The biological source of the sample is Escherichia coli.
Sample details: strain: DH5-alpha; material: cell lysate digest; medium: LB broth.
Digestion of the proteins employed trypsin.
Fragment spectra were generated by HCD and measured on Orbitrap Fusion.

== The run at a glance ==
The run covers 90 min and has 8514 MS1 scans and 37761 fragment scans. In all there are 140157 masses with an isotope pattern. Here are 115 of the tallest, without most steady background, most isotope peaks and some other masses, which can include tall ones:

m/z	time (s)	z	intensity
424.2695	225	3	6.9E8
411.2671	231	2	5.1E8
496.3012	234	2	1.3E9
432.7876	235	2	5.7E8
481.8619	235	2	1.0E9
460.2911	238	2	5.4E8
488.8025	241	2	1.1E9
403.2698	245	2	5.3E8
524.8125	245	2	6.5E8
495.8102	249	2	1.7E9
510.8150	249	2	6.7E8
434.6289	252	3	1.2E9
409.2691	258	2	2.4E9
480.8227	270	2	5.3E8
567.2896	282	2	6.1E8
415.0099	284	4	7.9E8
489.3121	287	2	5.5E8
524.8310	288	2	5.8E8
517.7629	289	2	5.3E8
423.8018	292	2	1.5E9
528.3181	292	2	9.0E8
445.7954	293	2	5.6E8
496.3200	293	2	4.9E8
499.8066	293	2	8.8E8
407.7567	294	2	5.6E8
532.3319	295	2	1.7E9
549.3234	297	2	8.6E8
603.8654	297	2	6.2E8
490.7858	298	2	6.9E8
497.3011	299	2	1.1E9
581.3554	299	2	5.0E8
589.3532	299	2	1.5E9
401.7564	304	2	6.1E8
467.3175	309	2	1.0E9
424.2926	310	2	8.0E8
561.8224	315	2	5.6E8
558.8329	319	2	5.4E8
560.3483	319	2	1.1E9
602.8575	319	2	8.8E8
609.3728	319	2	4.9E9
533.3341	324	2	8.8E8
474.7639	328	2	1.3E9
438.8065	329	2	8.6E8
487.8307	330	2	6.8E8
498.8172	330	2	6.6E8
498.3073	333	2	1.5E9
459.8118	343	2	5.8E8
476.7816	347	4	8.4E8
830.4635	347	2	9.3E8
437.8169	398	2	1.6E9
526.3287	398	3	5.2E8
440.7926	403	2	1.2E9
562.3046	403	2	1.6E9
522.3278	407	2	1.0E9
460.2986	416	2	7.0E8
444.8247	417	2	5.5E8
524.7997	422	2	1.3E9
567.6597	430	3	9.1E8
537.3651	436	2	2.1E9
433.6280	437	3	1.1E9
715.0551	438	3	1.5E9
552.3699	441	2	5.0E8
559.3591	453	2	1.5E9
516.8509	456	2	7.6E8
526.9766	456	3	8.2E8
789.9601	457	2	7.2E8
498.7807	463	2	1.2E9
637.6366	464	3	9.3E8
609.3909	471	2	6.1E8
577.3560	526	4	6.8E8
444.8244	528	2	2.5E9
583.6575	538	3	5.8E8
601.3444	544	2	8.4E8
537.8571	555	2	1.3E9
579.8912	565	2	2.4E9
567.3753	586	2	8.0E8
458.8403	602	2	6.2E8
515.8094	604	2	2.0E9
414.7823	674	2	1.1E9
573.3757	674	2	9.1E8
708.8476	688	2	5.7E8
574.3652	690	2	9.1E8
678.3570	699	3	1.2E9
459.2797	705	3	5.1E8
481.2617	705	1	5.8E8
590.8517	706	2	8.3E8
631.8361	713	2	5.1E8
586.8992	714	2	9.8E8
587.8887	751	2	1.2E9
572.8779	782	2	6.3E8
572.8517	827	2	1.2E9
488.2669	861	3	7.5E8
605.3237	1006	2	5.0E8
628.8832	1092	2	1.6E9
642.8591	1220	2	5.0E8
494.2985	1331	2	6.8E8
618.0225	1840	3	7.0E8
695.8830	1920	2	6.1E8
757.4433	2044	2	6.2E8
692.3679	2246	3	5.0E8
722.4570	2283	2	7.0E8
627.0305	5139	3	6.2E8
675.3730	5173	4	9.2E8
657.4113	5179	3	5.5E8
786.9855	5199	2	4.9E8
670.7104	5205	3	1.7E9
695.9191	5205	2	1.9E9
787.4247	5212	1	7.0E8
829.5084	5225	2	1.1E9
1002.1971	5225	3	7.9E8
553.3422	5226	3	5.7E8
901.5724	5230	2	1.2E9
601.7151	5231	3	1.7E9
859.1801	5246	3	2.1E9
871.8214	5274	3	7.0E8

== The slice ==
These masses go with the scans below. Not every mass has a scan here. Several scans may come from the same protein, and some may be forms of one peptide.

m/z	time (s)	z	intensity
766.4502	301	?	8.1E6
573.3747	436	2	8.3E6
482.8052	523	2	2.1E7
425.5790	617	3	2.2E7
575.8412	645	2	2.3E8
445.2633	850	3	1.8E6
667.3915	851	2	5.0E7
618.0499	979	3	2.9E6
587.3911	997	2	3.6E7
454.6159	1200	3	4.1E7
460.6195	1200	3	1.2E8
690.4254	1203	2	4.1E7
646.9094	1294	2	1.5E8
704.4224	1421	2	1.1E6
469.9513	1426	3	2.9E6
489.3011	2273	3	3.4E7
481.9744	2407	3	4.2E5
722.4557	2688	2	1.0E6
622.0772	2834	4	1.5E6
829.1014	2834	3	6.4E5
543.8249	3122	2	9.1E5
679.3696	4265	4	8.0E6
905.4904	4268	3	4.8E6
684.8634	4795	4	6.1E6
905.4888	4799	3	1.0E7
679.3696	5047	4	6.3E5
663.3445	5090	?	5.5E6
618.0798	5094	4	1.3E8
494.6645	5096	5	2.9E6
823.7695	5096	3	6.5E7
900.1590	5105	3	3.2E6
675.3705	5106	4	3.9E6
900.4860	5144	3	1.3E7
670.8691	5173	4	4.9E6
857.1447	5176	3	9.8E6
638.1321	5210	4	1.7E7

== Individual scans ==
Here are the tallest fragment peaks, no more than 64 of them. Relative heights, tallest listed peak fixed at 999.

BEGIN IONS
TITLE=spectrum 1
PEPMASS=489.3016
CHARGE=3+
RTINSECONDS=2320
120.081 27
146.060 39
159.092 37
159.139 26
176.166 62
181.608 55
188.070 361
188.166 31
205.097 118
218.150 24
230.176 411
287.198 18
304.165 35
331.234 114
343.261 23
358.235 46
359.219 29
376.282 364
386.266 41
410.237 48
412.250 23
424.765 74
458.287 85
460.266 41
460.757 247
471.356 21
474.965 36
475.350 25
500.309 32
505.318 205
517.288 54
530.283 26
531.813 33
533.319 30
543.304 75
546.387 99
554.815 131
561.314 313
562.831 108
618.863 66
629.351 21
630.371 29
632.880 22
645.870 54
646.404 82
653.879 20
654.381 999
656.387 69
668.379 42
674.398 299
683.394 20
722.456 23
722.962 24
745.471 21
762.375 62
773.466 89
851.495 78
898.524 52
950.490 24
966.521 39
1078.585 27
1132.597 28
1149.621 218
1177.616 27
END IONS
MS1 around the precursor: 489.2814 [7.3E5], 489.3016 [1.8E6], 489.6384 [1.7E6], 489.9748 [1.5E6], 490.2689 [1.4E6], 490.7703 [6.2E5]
Possible sequences:
  [TMT6plex]-GVNVLADAVK[TMT6plex], carrying a sodium ion in place of a proton (+21.982 Da) at an undetermined site: weak, 40%
Source protein: Chaperonin GroEL (groEL, P0A6F7), if the peptide is right
Peak labels: 287.198: b1; 376.282: y1; 386.266: b2; 475.350: y2; 500.309: b3; 531.813: y8-H2O^2+; 546.387: y3; 683.394: y4

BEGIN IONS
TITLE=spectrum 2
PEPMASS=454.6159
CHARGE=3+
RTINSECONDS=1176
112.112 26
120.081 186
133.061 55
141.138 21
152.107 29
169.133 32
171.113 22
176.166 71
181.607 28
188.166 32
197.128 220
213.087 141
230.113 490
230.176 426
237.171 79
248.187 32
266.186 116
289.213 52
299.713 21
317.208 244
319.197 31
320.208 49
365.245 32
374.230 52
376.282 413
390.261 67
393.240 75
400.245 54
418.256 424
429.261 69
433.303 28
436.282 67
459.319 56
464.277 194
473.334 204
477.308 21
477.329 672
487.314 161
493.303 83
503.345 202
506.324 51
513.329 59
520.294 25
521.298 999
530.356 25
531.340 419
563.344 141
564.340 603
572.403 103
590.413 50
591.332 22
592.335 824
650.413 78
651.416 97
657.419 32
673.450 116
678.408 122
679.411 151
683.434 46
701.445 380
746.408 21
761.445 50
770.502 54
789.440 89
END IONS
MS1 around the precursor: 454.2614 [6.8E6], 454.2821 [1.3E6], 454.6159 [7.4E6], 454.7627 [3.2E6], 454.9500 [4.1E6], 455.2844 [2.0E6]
Possible sequences: none found

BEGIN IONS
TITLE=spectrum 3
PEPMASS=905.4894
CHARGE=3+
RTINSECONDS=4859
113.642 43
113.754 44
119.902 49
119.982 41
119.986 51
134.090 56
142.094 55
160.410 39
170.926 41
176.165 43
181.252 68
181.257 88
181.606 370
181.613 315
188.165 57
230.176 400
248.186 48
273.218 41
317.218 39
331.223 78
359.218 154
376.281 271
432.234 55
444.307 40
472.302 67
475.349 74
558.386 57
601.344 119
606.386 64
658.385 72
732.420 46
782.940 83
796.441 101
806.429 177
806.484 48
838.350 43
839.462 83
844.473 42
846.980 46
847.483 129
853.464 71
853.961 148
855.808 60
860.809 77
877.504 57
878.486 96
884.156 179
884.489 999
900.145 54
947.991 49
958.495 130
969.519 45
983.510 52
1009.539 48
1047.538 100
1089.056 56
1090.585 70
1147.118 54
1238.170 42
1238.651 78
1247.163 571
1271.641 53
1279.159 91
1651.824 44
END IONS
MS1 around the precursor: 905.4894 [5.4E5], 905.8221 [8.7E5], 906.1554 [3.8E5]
Possible sequences:
  [TMT6plex]-EIELEDK[TMT6plex]FENM[Oxidation]GAQMVK[TMT6plex]: moderate, 80%
  [TMT6plex]-EIELEDK[TMT6plex]FENMGAQM[Oxidation]VK[TMT6plex]: very weak, 15%
Source protein: Chaperonin GroEL (groEL, P0A6F7)
Peak labels (top candidate): 331.223: a1; 359.218: b1; 376.281: y1; 444.307: a2; 472.302: b2; 475.349: y2; 601.344: b3; 606.386: y3; 658.385: b7^2+; 796.441: b9^2+; 853.464: b10^2+; 884.156: precursor-CH4SO^3+; 958.495: b6; 1009.539: y7

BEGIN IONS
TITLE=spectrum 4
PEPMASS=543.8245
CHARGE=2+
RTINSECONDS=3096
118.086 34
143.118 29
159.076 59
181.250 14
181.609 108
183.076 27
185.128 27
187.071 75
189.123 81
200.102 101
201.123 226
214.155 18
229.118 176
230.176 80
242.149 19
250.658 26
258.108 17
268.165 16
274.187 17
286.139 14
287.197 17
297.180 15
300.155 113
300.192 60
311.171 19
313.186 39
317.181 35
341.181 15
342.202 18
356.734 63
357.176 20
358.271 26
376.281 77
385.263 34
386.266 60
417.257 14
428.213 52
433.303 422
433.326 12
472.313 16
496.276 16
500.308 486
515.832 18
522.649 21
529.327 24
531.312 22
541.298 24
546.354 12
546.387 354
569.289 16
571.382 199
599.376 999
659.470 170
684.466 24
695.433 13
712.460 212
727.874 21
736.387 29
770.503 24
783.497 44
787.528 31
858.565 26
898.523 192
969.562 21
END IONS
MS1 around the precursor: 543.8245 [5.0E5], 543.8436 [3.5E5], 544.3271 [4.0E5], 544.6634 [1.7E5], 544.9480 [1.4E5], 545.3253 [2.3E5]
Possible sequences:
  [TMT6plex]-GVNVLADAV: very strong, 99%
Source protein: Chaperonin GroEL (groEL, P0A6F7)
Peak labels: 118.086: y1; 159.076: int AD-CO; 185.128: int LA; 187.071: int AD; 189.123: y2; 258.108: int ADA; 286.139: y3-H2O; 287.197: b1; 300.155: int LAD; 313.186: int VNV; 357.176: y4-H2O; 358.271: a2; 386.266: b2; 472.313: a3; 500.308: b3; 571.382: a4; 599.376: b4; 684.466: a5; 695.433: b5-NH3; 712.460: b5; 783.497: b6; 898.523: b7; 969.562: b8

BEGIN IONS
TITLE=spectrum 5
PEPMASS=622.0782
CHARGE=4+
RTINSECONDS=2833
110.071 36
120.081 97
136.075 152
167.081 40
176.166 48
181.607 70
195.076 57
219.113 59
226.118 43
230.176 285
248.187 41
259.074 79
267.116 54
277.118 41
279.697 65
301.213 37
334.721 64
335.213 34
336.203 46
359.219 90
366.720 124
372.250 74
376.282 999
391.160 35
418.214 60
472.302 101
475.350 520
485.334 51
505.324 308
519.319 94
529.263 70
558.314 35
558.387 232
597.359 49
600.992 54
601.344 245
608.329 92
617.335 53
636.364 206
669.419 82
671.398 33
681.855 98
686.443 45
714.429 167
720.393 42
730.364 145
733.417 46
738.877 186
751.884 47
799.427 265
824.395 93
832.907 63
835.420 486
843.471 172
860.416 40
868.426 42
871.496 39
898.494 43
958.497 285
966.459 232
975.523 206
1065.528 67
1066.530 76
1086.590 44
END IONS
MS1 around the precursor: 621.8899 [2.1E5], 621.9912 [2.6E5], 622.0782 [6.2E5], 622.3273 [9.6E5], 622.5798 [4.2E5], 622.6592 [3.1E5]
Possible sequences:
  EIELEDK[TMT6plex]FENMGAQM[Oxidation]VK[TMT6plex]: strong, 95%
Source protein: Chaperonin GroEL (groEL, P0A6F7)
Peak labels: 120.081: immonium F; 391.160: int FEN; 475.350: y2; 558.387: y3-CH4SO; 608.329: b8-H2O^2+; 617.335: b8^2+; 681.855: b9^2+; 686.443: y4-CH4SO; 730.364: b10-NH3^2+; 733.417: y4-NH3; 738.877: b10^2+; 824.395: b12-NH3^2+; 832.907: b12^2+; 868.426: b13^2+; 1086.590: b7

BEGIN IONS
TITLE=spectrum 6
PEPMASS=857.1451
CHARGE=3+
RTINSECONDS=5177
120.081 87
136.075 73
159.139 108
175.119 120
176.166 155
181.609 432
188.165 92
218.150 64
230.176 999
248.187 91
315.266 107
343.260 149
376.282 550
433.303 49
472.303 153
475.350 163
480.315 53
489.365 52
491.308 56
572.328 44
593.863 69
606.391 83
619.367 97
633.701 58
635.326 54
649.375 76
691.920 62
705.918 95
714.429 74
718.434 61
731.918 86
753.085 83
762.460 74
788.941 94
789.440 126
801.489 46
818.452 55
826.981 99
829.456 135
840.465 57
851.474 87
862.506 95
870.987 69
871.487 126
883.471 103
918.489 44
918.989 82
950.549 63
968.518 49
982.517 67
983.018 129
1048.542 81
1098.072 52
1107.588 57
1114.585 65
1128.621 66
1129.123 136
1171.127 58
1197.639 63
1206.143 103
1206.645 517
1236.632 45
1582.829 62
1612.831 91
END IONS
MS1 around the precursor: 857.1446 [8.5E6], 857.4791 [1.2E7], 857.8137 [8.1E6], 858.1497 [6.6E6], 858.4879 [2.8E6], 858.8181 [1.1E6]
Possible sequences:
  [TMT6plex]-IELEDK[TMT6plex]FENMGAQMVK[TMT6plex]: very strong, 99%
Source protein: Chaperonin GroEL (groEL, P0A6F7)
Peak labels: 120.081: immonium F; 315.266: a1; 343.260: b1; 376.282: y1; 472.303: b2; 475.350: y2; 593.863: b6^2+; 606.391: y3; 714.429: b4; 731.918: b8^2+; 788.941: b9^2+; 789.440: b9^2+ isotope; 829.456: b5; 851.474: precursor-NH3^3+; 862.506: y6; 870.987: y11^2+; 871.487: y11^2+ isotope; 918.489: b12^2+; 918.989: b12^2+ isotope; 982.517: b13^2+; 983.018: b13^2+ isotope; 1107.588: y8; 1236.632: y9

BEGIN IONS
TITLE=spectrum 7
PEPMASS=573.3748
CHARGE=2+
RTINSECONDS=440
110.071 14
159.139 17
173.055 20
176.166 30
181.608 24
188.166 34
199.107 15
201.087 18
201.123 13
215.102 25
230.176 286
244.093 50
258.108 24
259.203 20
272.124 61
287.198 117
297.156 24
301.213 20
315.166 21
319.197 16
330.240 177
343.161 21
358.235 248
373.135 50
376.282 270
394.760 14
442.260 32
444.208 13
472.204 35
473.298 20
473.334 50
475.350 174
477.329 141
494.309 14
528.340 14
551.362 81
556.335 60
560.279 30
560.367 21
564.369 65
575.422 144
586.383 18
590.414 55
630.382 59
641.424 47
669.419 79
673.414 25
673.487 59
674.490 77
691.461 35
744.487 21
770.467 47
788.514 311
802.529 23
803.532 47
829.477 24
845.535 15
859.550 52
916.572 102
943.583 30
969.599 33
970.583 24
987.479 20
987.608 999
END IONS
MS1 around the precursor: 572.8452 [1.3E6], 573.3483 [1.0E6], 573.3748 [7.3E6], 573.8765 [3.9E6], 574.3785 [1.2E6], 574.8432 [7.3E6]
Possible sequences:
  [TMT6plex]-GAPTITK[TMT6plex]: very strong, 99%
Source protein: Chaperonin GroEL (groEL, P0A6F7)
Peak labels: 259.203: a1; 287.198: b1; 330.240: a2; 358.235: b2; 376.282: y1; 394.760: y5^2+; 477.329: y2; 528.340: a4; 556.335: b4; 564.369: precursor-H2O^2+; 590.414: y3; 641.424: a5; 669.419: b5; 691.461: y4; 770.467: b6; 788.514: y5; 859.550: y6

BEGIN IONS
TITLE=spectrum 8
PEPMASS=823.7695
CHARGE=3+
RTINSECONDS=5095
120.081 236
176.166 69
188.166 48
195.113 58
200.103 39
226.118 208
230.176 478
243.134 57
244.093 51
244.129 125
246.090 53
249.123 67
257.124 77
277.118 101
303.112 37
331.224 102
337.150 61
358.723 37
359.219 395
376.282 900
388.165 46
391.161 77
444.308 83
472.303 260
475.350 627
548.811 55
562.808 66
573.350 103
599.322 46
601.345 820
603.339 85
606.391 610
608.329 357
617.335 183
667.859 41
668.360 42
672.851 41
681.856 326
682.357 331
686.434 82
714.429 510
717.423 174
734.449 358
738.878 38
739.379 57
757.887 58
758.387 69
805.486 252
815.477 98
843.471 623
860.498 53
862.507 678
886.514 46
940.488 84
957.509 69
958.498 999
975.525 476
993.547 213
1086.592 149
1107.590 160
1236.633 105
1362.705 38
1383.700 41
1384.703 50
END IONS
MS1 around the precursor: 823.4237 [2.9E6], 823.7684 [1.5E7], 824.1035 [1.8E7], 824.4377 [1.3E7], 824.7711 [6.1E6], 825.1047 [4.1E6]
Compared with scan 5, the neutral mass is about 16.00 Da lighter. The peaks in common include that scan's b7, b8^2+, b9^2+, b10^2+ and y2.
Possible sequences:
  EIELEDK[TMT6plex]FENMGAQMVK[TMT6plex]: very strong, 99%
Source protein: Chaperonin GroEL (groEL, P0A6F7)
Peak labels: 120.081: immonium F; 200.103: int AQ; 243.134: b2; 244.093: int EN; 246.090: int NM; 249.123: int FE-CO; 257.124: int GAQ; 277.118: int FE; 303.112: int NMG; 376.282: y1; 388.165: int MGAQ; 391.161: int FEN; 475.350: y2; 606.391: y3; 608.329: b8-H2O^2+; 617.335: b8^2+; 672.851: b9-H2O^2+; 681.856: b9^2+; 682.357: b9^2+ isotope; 717.423: y4-NH3; 734.449: y4; 738.878: b10^2+; 739.379: b10^2+ isotope; 805.486: y5; 862.507: y6; 993.547: y7; 1086.592: b7; 1107.590: y8; 1236.633: y9; 1362.705: b9; 1383.700: y10; 1384.703: y10 isotope

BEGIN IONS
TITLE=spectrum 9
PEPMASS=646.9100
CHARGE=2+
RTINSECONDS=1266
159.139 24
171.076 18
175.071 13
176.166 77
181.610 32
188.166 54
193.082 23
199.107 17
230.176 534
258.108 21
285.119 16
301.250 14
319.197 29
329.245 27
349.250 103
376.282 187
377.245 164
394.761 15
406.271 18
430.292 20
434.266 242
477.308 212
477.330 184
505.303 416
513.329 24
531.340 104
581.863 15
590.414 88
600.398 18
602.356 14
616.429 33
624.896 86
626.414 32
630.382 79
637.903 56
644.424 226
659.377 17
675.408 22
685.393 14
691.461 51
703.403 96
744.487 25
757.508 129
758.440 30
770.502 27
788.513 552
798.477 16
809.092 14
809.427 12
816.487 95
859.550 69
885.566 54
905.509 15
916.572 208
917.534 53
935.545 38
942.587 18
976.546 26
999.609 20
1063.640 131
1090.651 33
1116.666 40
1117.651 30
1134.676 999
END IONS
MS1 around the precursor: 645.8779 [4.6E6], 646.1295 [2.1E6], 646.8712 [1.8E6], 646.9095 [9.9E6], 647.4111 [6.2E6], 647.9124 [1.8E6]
Against scan 7, this peptide measures about 147.07 Da heavier. Shared peaks include that scan's y1, y2, y3, y4, y5, y5^2+ and y6. Moved by the same mass: scan 7's b1 to 434.266 (b2 here), b2 to 505.303 (b3 here), b4 to 703.403 (b5 here), b5 to 816.487 (b6 here), b6 to 917.534 (b7 here).
Possible sequences:
  [TMT6plex]-FGAPTITK[TMT6plex]: very strong, 99%
Source protein: Chaperonin GroEL (groEL, P0A6F7)
Peak labels: 199.107: int PT; 349.250: a1; 376.282: y1; 377.245: b1; 394.761: y5^2+; 406.271: a2; 434.266: b2; 477.308: a3; 477.330: y2; 505.303: b3; 590.414: y3; 602.356: b4; 637.903: precursor-H2O^2+; 675.408: a5; 685.393: b5-H2O; 691.461: y4; 703.403: b5; 770.502: y5-H2O; 788.513: y5; 798.477: b6-H2O; 816.487: b6; 859.550: y6; 916.572: y7; 917.534: b7

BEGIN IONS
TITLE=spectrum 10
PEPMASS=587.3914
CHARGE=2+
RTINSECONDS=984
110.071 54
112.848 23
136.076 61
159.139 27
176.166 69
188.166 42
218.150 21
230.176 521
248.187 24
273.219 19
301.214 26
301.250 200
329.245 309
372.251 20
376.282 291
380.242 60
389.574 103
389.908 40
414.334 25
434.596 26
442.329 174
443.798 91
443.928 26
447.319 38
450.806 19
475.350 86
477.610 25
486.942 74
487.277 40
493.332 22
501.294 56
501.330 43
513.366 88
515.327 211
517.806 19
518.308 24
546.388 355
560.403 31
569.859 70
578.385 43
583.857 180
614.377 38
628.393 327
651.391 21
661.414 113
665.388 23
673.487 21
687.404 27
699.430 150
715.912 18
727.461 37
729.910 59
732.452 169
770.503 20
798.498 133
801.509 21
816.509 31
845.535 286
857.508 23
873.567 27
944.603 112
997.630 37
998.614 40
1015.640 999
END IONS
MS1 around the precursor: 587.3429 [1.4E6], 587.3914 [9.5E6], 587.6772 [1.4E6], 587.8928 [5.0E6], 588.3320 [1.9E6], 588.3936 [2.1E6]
Possible sequences:
  [TMT6plex]-VLADAVK[TMT6plex]: very strong, 99%
Source protein: Chaperonin GroEL (groEL, P0A6F7)
Peak labels: 301.250: a1; 329.245: b1; 376.282: y1; 414.334: a2; 442.329: b2; 475.350: y2; 513.366: b3; 546.388: y3; 578.385: precursor-H2O^2+; 628.393: b4; 661.414: y4; 699.430: b5; 732.452: y5; 770.503: a6; 798.498: b6; 845.535: y6

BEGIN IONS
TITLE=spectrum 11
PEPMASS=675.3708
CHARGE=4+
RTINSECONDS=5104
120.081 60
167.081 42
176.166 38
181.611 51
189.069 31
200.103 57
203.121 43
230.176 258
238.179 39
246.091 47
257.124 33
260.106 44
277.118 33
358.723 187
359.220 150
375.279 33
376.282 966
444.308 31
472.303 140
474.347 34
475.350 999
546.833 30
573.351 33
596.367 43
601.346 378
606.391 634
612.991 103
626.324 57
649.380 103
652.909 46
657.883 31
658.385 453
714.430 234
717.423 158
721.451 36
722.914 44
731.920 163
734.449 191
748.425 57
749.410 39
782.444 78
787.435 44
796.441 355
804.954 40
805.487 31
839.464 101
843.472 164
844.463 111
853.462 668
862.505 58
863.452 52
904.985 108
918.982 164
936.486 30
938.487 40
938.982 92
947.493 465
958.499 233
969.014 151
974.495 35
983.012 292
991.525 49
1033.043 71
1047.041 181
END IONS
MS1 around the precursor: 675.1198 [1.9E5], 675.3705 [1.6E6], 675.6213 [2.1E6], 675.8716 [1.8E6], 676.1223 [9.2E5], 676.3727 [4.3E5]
Against scan 8, this peptide measures about 229.17 Da heavier. Recurring here: scan 8's y1, y2, y3, y4, y5 and y6. Shifted by that mass, divided by the ion's charge: scan 8's b2 to 472.303, b8^2+ to 731.920, b9^2+ to 796.441, b10^2+ to 853.462.
Possible sequences:
  [TMT6plex]-EIELEDK[TMT6plex]FENMGAQMVK[TMT6plex]: very strong, 99%
Source protein: Chaperonin GroEL (groEL, P0A6F7)
Peak labels: 120.081: immonium F; 189.069: int MG; 200.103: int AQ; 238.179: y2^2+; 246.091: int NM; 257.124: int GAQ; 260.106: int QM; 277.118: int FE; 359.220: b1; 376.282: y1; 444.308: a2; 472.303: b2; 475.350: y2; 573.351: a3; 601.346: b3; 606.391: y3; 649.380: b7-H2O^2+; 658.385: b7^2+; 714.430: b4; 717.423: y4-NH3; 722.914: b8-H2O^2+; 731.920: b8^2+; 734.449: y4; 748.425: int K[TMT6plex]FEN; 749.410: int EDK[TMT6plex]F; 787.435: b9-H2O^2+; 796.441: b9^2+; 805.487: y5; 843.472: b5; 844.463: b10-H2O^2+; 853.462: b10^2+; 862.505: y6; 918.982: b11^2+; 938.487: b12-H2O^2+; 938.982: b12-NH3^2+; 947.493: b12^2+; 958.499: b6; 974.495: b13-NH3^2+; 983.012: b13^2+; 1047.041: b14^2+

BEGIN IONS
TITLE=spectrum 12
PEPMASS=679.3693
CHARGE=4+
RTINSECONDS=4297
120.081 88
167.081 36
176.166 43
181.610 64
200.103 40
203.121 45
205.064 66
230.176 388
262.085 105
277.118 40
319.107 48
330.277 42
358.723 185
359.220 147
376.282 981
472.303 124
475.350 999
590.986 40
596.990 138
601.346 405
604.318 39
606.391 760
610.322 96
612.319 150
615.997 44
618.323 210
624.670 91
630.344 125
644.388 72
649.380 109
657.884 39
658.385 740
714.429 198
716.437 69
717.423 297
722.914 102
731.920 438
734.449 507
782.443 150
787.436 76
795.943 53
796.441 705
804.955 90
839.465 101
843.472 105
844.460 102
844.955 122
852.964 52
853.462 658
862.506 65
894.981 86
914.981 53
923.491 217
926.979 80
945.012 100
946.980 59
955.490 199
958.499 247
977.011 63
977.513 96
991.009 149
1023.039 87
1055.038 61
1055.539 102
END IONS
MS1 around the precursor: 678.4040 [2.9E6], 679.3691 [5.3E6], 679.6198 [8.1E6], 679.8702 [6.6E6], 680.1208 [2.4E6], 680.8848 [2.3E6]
Against scan 5, this peptide measures about 229.16 Da heavier. Recurring here: that scan's y2. Moved by the same mass, divided by the ion's charge: scan 5's b8^2+ to 731.920, b9^2+ to 796.441, b10^2+ to 853.462.
Possible sequences:
  [TMT6plex]-EIELEDK[TMT6plex]FENM[Oxidation]GAQMVK[TMT6plex]: very strong, 99%
Source protein: Chaperonin GroEL (groEL, P0A6F7)
Peak labels: 120.081: immonium F; 200.103: int AQ; 205.064: int M[Oxidation]G; 262.085: int NM[Oxidation]; 277.118: int FE; 319.107: int NM[Oxidation]G; 359.220: b1; 376.282: y1; 472.303: b2; 475.350: y2; 601.346: b3; 606.391: y3; 624.670: y12^3+; 649.380: b7-H2O^2+; 658.385: b7^2+; 714.429: b4; 716.437: y4-H2O; 717.423: y4-NH3; 722.914: b8-H2O^2+; 731.920: b8^2+; 734.449: y4; 787.436: b9-H2O^2+; 796.441: b9^2+; 843.472: b5; 844.460: b10-H2O^2+; 844.955: b10-NH3^2+; 853.462: b10^2+; 862.506: y6; 926.979: b11^2+; 946.980: b12-NH3^2+; 955.490: b12^2+; 958.499: b6; 991.009: b13^2+; 1055.038: b14^2+; 1055.539: b14^2+ isotope

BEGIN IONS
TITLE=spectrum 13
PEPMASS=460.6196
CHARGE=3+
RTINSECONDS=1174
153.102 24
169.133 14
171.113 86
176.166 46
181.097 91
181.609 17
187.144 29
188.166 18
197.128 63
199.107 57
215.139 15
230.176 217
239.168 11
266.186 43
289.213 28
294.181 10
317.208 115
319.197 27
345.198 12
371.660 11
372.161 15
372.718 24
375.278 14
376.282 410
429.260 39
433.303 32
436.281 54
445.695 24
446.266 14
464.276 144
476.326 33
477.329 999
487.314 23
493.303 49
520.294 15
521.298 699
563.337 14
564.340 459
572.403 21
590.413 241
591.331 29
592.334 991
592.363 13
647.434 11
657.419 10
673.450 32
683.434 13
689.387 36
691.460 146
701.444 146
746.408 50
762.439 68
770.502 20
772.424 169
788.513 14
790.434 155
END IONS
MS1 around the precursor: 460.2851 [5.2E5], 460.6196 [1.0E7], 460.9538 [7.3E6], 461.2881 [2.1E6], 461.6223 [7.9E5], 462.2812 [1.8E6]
Against scan 9, the neutral mass is about 87.03 Da heavier. Shared peaks include that scan's y1, y2, y3, y4 and y5. Moved by the same mass: scan 9's b1 to 464.276 (b2 here), b2 to 521.298 (b3 here), b3 to 592.334 (b4 here), b4 to 689.387 (b5 here), b5 to 790.434 (b6 here).
Possible sequences:
  [TMT6plex]-SFGAPTITK[TMT6plex]: very strong, 99%
Source protein: Chaperonin GroEL (groEL, P0A6F7)
Peak labels: 239.168: y2^2+; 289.213: a1; 317.208: b1; 376.282: y1; 436.281: a2; 446.266: b2-H2O; 464.276: b2; 477.329: y2; 493.303: a3; 521.298: b3; 564.340: a4; 572.403: y3-H2O; 590.413: y3; 592.334: b4; 673.450: y4-H2O; 689.387: b5; 691.460: y4; 762.439: a6; 770.502: y5-H2O; 772.424: b6-H2O; 788.513: y5; 790.434: b6

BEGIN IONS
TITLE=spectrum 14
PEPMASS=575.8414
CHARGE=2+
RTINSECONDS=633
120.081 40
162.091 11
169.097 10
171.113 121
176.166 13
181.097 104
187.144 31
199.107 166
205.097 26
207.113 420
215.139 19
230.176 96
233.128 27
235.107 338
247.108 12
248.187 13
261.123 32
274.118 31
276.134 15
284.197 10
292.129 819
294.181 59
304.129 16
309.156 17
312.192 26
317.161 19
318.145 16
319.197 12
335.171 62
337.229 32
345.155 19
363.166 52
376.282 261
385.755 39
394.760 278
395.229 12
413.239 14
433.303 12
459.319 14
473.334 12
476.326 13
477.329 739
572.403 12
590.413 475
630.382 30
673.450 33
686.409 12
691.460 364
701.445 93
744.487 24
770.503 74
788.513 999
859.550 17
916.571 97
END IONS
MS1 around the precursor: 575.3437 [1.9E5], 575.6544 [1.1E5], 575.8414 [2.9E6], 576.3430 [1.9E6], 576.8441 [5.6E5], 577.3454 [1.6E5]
Relative to scan 13, this peptide measures about 229.17 Da lighter. The peaks in common include scan 13's y1, y2, y3, y4 and y5. Shifted by that mass: that scan's b2 to 235.107, b3 to 292.129, b4 to 363.166.
Possible sequences:
  SFGAPTITK[TMT6plex]: very strong, 99%
Source protein: Chaperonin GroEL (groEL, P0A6F7)
Peak labels: 120.081: immonium F; 169.097: int AP; 171.113: int PT-CO; 181.097: int PT-H2O; 187.144: int TI-CO; 199.107: int PT; 205.097: int FG; 207.113: a2; 215.139: int TI; 235.107: b2; 274.118: b3-H2O; 276.134: int FGA; 292.129: b3; 294.181: int PTI-H2O; 312.192: int PTI; 335.171: a4; 337.229: y4-H2O^2+; 345.155: b4-H2O; 363.166: b4; 376.282: y1; 385.755: y5-H2O^2+; 394.760: y5^2+; 413.239: int PTIT; 459.319: y2-H2O; 477.329: y2; 572.403: y3-H2O; 590.413: y3; 673.450: y4-H2O; 691.460: y4; 770.503: y5-H2O; 788.513: y5; 859.550: y6; 916.571: y7

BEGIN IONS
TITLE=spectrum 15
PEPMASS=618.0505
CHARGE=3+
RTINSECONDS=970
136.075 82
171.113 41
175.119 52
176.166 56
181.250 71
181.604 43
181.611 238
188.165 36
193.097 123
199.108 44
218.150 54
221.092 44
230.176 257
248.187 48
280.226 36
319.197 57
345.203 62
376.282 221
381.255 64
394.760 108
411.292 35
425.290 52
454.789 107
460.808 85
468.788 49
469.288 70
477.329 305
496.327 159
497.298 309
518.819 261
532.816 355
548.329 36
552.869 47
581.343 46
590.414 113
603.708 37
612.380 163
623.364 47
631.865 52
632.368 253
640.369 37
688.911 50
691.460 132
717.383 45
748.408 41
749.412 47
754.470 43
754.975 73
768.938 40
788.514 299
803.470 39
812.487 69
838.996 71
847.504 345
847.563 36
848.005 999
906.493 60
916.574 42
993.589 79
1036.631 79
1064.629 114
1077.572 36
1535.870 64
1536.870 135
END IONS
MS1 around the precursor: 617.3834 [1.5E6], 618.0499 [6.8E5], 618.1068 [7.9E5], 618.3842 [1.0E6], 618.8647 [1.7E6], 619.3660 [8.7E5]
Relative to scan 13, this peptide measures about 472.29 Da heavier. Shared peaks include scan 13's y1, y2, y3, y4 and y5. Moved by the same mass: scan 13's b3 to 993.589 (b5 here), b4 to 1064.629 (b6 here).
Possible sequences:
  [TMT6plex]-DK[TMT6plex]SFGAPTITK[TMT6plex]: very strong, 99%
Source protein: Chaperonin GroEL (groEL, P0A6F7)
Peak labels: 345.203: b1; 376.282: y1; 394.760: y5^2+; 468.788: b4^2+; 477.329: y2; 497.298: b5^2+; 532.816: b6^2+; 581.343: b7^2+; 590.414: y3; 612.380: precursor-NH3^3+; 623.364: b8-NH3^2+; 631.865: b8^2+; 691.460: y4; 754.470: y10^2+; 754.975: y10^2+ isotope; 788.514: y5; 916.574: y7; 993.589: b5; 1036.631: a6; 1064.629: b6

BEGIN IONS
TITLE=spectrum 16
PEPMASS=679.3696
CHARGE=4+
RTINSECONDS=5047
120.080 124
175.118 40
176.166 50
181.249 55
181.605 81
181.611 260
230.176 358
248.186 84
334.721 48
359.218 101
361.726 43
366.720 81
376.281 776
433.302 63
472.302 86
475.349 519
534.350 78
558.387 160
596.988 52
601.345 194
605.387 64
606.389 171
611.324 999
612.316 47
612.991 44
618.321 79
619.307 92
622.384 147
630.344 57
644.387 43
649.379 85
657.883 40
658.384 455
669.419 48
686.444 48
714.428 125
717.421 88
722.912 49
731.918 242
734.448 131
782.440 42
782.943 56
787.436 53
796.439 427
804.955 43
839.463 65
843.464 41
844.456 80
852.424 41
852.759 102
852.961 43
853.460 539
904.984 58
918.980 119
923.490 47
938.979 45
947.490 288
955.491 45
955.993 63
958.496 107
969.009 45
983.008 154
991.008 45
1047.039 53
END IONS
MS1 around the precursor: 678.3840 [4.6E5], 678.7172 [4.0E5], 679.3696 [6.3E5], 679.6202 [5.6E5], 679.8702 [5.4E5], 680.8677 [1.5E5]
Same precursor as scan 12, but 12 min later. Recurring here: that scan's b9^2+, b10^2+, b12^2+, b13^2+, y1, y2, y3 and y4.
Possible sequences:
  [TMT6plex]-EIELEDK[TMT6plex]FENM[Oxidation]GAQMVK[TMT6plex]: strong, 90%
  [TMT6plex]-EIELEDK[TMT6plex]FENMGAQM[Oxidation]VK[TMT6plex]: very weak, 10%
Source protein: Chaperonin GroEL (groEL, P0A6F7)
Peak labels (top candidate): 120.080: immonium F; 359.218: b1; 376.281: y1; 472.302: b2; 475.349: y2; 601.345: b3; 606.389: y3; 649.379: b7-H2O^2+; 658.384: b7^2+; 714.428: b4; 717.421: y4-NH3; 722.912: b8-H2O^2+; 731.918: b8^2+; 734.448: y4; 787.436: b9-H2O^2+; 796.439: b9^2+; 843.464: b5; 844.456: b10-H2O^2+; 853.460: b10^2+; 955.491: b12^2+; 955.993: b12^2+ isotope; 958.496: b6; 991.008: b13^2+

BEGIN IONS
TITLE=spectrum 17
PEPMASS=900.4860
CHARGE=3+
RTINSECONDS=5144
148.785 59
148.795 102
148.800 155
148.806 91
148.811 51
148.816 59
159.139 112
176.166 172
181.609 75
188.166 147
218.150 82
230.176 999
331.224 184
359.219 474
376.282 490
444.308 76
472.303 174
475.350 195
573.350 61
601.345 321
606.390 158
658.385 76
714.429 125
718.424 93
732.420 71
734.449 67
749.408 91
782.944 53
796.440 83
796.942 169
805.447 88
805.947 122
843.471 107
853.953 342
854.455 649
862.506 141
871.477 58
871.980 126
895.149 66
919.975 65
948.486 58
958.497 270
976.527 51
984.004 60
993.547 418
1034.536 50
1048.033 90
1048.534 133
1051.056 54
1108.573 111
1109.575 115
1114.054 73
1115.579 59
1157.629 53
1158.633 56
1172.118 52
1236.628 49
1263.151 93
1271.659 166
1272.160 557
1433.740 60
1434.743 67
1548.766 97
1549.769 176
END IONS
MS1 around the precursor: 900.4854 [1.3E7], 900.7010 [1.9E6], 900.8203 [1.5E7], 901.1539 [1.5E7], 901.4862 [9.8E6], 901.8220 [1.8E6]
Against scan 11, this peptide measures about 0.98 Da heavier. Shared peaks include scan 11's b6, b7^2+, b9^2+, y1, y2, y3, y4 and y6. Moved by the same mass, divided by the ion's charge: that scan's b10^2+ to 853.953.
Possible sequences:
  [TMT6plex]-EIELEDK[TMT6plex]FEN[Deamidated]MGAQMVK[TMT6plex]: very strong, 98%
Source protein: Chaperonin GroEL (groEL, P0A6F7)
Peak labels: 331.224: a1; 359.219: b1; 376.282: y1; 444.308: a2; 472.303: b2; 475.350: y2; 573.350: a3; 601.345: b3; 606.390: y3; 658.385: b7^2+; 714.429: b4; 734.449: y4; 749.408: int EDK[TMT6plex]F; 796.440: b9^2+; 843.471: b5; 853.953: b10^2+; 854.455: b10^2+ isotope; 862.506: y6; 871.477: y11^2+; 919.975: y12-H2O^2+; 958.497: b6; 976.527: y7-NH3; 993.547: y7; 1108.573: y8; 1109.575: y8 isotope

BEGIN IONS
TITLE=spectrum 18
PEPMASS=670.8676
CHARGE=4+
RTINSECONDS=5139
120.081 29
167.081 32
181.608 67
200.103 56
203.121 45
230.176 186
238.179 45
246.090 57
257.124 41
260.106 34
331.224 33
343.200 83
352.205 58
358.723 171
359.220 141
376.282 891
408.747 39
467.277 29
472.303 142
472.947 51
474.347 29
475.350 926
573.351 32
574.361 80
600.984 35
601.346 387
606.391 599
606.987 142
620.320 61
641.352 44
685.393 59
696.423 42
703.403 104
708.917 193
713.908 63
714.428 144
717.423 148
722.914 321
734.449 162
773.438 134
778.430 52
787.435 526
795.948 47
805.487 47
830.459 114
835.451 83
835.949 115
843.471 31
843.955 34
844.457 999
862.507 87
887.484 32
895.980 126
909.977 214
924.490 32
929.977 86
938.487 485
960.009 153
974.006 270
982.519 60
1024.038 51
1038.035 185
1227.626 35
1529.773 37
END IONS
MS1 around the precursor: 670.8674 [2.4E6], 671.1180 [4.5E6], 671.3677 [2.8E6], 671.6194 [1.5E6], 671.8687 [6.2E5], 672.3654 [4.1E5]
Compared with scan 11, the neutral mass is about 18.01 Da lighter. Shared peaks include scan 11's b5, y1, y2, y2^2+, y3, y4, y5 and y6. Shifted by that mass, divided by the ion's charge: scan 11's b8^2+ to 722.914, b9^2+ to 787.435, b10^2+ to 844.457, b11^2+ to 909.977, b12^2+ to 938.487.
Possible sequences:
  [TMT6plex]-EIELED[Dehydrated]K[TMT6plex]FENMGAQMVK[TMT6plex]: moderate, 80%
Source protein: Chaperonin GroEL (groEL, P0A6F7), if the peptide is right
Peak labels: 120.081: immonium F; 200.103: int AQ; 238.179: y2^2+; 246.090: int NM; 257.124: int GAQ; 260.106: int QM; 331.224: a1; 359.220: b1; 376.282: y1; 472.303: b2; 475.350: y2; 573.351: a3; 601.346: b3; 606.391: y3; 696.423: b4-H2O; 713.908: b8-H2O^2+; 714.428: b4; 717.423: y4-NH3; 722.914: b8^2+; 734.449: y4; 778.430: b9-H2O^2+; 787.435: b9^2+; 805.487: y5; 835.451: b10-H2O^2+; 835.949: b10-NH3^2+; 843.471: b5; 844.457: b10^2+; 862.507: y6; 909.977: b11^2+; 929.977: b12-NH3^2+; 938.487: b12^2+; 974.006: b13^2+; 1038.035: b14^2+

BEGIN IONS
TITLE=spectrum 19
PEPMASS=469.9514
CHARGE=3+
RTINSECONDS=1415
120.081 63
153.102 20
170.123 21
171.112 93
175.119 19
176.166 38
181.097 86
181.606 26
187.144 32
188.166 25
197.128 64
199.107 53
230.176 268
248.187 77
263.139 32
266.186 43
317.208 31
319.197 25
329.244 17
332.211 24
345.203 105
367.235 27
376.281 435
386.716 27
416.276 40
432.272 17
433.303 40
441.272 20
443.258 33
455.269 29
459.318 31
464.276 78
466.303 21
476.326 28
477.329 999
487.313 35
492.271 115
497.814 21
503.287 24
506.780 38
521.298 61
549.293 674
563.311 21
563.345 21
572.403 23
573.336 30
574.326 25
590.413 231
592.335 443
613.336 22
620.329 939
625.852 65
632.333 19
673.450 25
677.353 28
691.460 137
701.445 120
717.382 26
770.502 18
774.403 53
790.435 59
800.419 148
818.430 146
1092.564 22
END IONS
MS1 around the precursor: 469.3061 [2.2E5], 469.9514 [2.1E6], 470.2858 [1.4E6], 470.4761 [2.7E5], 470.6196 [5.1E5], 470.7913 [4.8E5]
Compared with scan 13, the neutral mass is about 28.00 Da heavier. Recurring here: scan 13's y1, y2, y3 and y4. Shifted by that mass: that scan's b1 to 345.203, b2 to 492.271, b3 to 549.293, b4 to 620.329, b5 to 717.382.
Possible sequences:
  [TMT6plex]-S[Formyl]FGAPTITK[TMT6plex]: strong, 85%
Source protein: Chaperonin GroEL (groEL, P0A6F7)
Peak labels: 120.081: immonium F; 317.208: a1; 345.203: b1; 376.281: y1; 459.318: y2-H2O; 464.276: precursor-NH3^3+; 477.329: y2; 492.271: b2; 521.298: a3; 549.293: b3; 572.403: y3-H2O; 590.413: y3; 592.335: a4; 620.329: b4; 673.450: y4-H2O; 691.460: y4; 717.382: b5; 770.502: y5-H2O; 790.435: a6; 800.419: b6-H2O; 818.430: b6

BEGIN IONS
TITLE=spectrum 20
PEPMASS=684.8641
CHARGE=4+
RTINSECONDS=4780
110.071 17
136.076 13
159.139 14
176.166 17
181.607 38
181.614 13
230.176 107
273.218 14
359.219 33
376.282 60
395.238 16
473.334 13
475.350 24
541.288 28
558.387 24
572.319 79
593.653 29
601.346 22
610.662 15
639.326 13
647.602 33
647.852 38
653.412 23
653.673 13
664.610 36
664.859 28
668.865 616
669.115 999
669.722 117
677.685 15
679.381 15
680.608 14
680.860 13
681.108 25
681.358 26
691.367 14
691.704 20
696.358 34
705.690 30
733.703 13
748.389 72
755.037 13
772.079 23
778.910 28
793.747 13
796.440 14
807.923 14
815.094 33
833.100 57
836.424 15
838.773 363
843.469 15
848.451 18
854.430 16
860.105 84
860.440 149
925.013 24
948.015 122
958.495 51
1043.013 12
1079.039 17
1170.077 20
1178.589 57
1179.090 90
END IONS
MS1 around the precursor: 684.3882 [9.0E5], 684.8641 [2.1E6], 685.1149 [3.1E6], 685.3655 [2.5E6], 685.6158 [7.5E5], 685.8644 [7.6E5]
Possible sequences:
  [TMT6plex]-EIELEDK[TMT6plex]FENMGAQM[Oxidation]VK[TMT6plex] plus a sodium ion in place of a proton (+21.982 Da), site not determined: very weak, 30%
  [TMT6plex]-EIELEDK[TMT6plex]FENM[Oxidation]GAQMVK[TMT6plex] + a sodium ion in place of a proton (+21.982 Da) (site open): very weak, 10%
Source protein: Chaperonin GroEL (groEL, P0A6F7), if the peptide is right
Peak labels (top candidate): 359.219: b1; 376.282: y1; 475.350: y2; 558.387: y3-CH4SO; 593.653: y11^3+; 601.346: b3; 668.865: precursor-CH4SO^4+; 669.115: precursor-CH4SO^4+ isotope; 680.608: precursor-NH3^4+; 680.860: precursor-NH3^4+ isotope; 681.108: precursor-NH3^4+ 2nd isotope; 681.358: precursor-NH3^4+ 3rd isotope; 843.469: b5; 958.495: b6

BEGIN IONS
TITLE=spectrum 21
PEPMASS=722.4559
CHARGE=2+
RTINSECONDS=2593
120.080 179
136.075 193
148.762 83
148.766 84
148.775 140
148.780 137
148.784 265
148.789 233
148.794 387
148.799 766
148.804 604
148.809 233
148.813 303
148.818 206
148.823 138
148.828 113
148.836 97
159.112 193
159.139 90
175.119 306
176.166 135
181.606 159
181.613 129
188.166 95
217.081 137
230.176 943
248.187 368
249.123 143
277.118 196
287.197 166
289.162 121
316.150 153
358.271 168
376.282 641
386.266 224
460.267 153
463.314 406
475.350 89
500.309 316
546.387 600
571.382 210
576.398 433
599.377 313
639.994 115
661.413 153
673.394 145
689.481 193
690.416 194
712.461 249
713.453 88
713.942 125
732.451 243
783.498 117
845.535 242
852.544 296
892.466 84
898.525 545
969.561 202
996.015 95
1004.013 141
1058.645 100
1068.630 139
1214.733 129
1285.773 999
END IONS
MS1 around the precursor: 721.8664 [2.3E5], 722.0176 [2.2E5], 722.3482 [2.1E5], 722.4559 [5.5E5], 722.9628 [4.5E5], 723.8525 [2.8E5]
Against scan 10, the neutral mass is about 270.13 Da heavier. The peaks in common include scan 10's y1, y2, y3, y4, y5 and y6. Shifted by that mass: scan 10's b1 to 599.377 (b4 here), b2 to 712.461 (b5 here), b3 to 783.498 (b6 here), b4 to 898.525 (b7 here), b5 to 969.561 (b8 here).
Possible sequences:
  [TMT6plex]-GVNVLADAVK[TMT6plex]: very strong, 99%
Source protein: Chaperonin GroEL (groEL, P0A6F7)
Peak labels: 287.197: b1; 358.271: a2; 376.282: y1; 386.266: b2; 475.350: y2; 500.309: b3; 546.387: y3; 571.382: a4; 599.377: b4; 661.413: y4; 712.461: b5; 713.453: precursor-H2O^2+; 713.942: precursor-NH3^2+; 732.451: y5; 783.498: b6; 845.535: y6; 898.525: b7; 969.561: b8; 1058.645: y8; 1068.630: b9

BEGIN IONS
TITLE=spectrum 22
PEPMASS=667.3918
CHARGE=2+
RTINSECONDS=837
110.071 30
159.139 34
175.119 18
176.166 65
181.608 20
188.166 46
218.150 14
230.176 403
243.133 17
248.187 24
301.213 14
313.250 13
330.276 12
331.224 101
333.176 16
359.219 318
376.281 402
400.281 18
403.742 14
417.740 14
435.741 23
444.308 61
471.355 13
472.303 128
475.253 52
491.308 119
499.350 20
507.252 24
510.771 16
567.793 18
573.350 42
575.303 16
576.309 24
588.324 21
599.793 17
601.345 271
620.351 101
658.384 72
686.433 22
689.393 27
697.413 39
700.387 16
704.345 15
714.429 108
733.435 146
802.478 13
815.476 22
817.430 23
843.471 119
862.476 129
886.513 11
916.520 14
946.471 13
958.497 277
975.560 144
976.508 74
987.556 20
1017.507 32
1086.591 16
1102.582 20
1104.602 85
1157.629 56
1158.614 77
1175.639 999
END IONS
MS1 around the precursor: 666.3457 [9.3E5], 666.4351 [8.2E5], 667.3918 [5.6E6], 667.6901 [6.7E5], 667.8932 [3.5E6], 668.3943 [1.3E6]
Relative to scan 11, this peptide measures about 1364.69 Da lighter. The peaks in common include that scan's b1, b2, b3, b4, b5, b6 and y1.
Possible sequences:
  [TMT6plex]-EIELEDK[TMT6plex]: very strong, 99%
Source protein: Chaperonin GroEL (groEL, P0A6F7)
Peak labels: 243.133: int IE; 331.224: a1; 359.219: b1; 376.281: y1; 444.308: a2; 472.303: b2; 491.308: y2; 573.350: a3; 601.345: b3; 620.351: y3; 658.384: precursor-H2O^2+; 686.433: a4; 714.429: b4; 733.435: y4; 815.476: a5; 843.471: b5; 862.476: y5; 958.497: b6; 975.560: y6

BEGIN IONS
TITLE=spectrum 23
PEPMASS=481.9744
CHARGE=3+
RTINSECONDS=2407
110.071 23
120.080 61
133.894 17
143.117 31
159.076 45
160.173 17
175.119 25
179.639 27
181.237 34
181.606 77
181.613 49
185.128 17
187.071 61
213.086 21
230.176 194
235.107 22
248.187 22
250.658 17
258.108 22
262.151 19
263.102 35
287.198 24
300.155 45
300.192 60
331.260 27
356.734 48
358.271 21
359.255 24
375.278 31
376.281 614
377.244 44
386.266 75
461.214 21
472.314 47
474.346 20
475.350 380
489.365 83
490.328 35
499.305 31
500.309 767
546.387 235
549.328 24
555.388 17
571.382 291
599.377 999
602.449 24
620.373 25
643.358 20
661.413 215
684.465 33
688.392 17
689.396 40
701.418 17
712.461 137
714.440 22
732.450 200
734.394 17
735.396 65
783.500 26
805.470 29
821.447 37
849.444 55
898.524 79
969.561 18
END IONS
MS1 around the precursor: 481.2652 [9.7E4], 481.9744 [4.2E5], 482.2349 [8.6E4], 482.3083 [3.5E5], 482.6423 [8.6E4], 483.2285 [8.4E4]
The same neutral mass as scan 21, in a different charge state, but 3 min earlier. Recurring here: scan 21's b6, b7, b8, y1, y2, y3, y4 and y5.
Possible sequences:
  [TMT6plex]-GVNVLADAVK[TMT6plex]: very strong, 99%
Source protein: Chaperonin GroEL (groEL, P0A6F7)
Peak labels: 287.198: b1; 358.271: a2; 359.255: y1-NH3; 376.281: y1; 386.266: b2; 472.314: a3; 475.350: y2; 500.309: b3; 546.387: y3; 571.382: a4; 599.377: b4; 661.413: y4; 684.465: a5; 712.461: b5; 714.440: y5-H2O; 732.450: y5; 783.500: b6; 898.524: b7; 969.561: b8

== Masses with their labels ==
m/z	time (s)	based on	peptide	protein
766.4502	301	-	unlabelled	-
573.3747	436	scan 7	[TMT6plex]-GAPTITK[TMT6plex]	groEL
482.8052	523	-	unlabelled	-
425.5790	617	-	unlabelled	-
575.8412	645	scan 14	SFGAPTITK[TMT6plex]	groEL
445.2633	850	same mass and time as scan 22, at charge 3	[TMT6plex]-EIELEDK[TMT6plex]	groEL
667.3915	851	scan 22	[TMT6plex]-EIELEDK[TMT6plex]	groEL
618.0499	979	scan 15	[TMT6plex]-DK[TMT6plex]SFGAPTITK[TMT6plex]	groEL
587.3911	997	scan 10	[TMT6plex]-VLADAVK[TMT6plex]	groEL
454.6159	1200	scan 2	unlabelled	-
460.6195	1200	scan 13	[TMT6plex]-SFGAPTITK[TMT6plex]	groEL
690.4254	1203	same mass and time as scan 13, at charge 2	[TMT6plex]-SFGAPTITK[TMT6plex]	groEL
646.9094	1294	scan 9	[TMT6plex]-FGAPTITK[TMT6plex]	groEL
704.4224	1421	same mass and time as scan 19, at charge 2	[TMT6plex]-S[Formyl]FGAPTITK[TMT6plex]	groEL
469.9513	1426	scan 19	[TMT6plex]-S[Formyl]FGAPTITK[TMT6plex]	groEL
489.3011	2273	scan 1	[TMT6plex]-GVNVLADAVK[TMT6plex] + a sodium ion in place of a proton (+21.982 Da) (site open) (only a guess)	groEL, if the peptide is right
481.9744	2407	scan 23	[TMT6plex]-GVNVLADAVK[TMT6plex]	groEL
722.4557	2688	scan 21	[TMT6plex]-GVNVLADAVK[TMT6plex]	groEL
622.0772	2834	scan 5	EIELEDK[TMT6plex]FENMGAQM[Oxidation]VK[TMT6plex]	groEL
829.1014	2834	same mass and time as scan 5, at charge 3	EIELEDK[TMT6plex]FENMGAQM[Oxidation]VK[TMT6plex]	groEL
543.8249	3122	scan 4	[TMT6plex]-GVNVLADAV	groEL
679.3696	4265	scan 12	[TMT6plex]-EIELEDK[TMT6plex]FENM[Oxidation]GAQMVK[TMT6plex]	groEL
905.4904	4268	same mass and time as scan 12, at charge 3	[TMT6plex]-EIELEDK[TMT6plex]FENM[Oxidation]GAQMVK[TMT6plex]	groEL
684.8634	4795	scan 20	[TMT6plex]-EIELEDK[TMT6plex]FENMGAQM[Oxidation]VK[TMT6plex] plus a sodium ion in place of a proton (+21.982 Da), site not determined (only a guess)	groEL, if the peptide is right
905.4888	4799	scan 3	[TMT6plex]-EIELEDK[TMT6plex]FENM[Oxidation]GAQMVK[TMT6plex] (site uncertain)	groEL
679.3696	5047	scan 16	[TMT6plex]-EIELEDK[TMT6plex]FENM[Oxidation]GAQMVK[TMT6plex] (site uncertain)	groEL
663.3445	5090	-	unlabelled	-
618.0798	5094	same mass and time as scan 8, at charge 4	EIELEDK[TMT6plex]FENMGAQMVK[TMT6plex]	groEL
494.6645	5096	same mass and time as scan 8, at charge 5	EIELEDK[TMT6plex]FENMGAQMVK[TMT6plex]	groEL
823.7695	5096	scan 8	EIELEDK[TMT6plex]FENMGAQMVK[TMT6plex]	groEL
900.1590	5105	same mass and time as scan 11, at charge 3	[TMT6plex]-EIELEDK[TMT6plex]FENMGAQMVK[TMT6plex]	groEL
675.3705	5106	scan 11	[TMT6plex]-EIELEDK[TMT6plex]FENMGAQMVK[TMT6plex]	groEL
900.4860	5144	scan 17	[TMT6plex]-EIELEDK[TMT6plex]FEN[Deamidated]MGAQMVK[TMT6plex]	groEL
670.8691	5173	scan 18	[TMT6plex]-EIELED[Dehydrated]K[TMT6plex]FENMGAQMVK[TMT6plex] (uncertain)	groEL, if the peptide is right
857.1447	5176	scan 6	[TMT6plex]-IELEDK[TMT6plex]FENMGAQMVK[TMT6plex]	groEL
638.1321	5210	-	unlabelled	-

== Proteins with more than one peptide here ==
- Scans 3, 4, 5, 6, 7, 8, 9, 10, 11, 12, 13, 14, 15, 16, 17, 19, 21, 22 and 23: 10 peptides of Chaperonin GroEL (groEL, P0A6F7). These scans cover residues 19-28, 41-51 and 59-75 of its 548 residues. Scans 1, 18 and 20 may belong here too.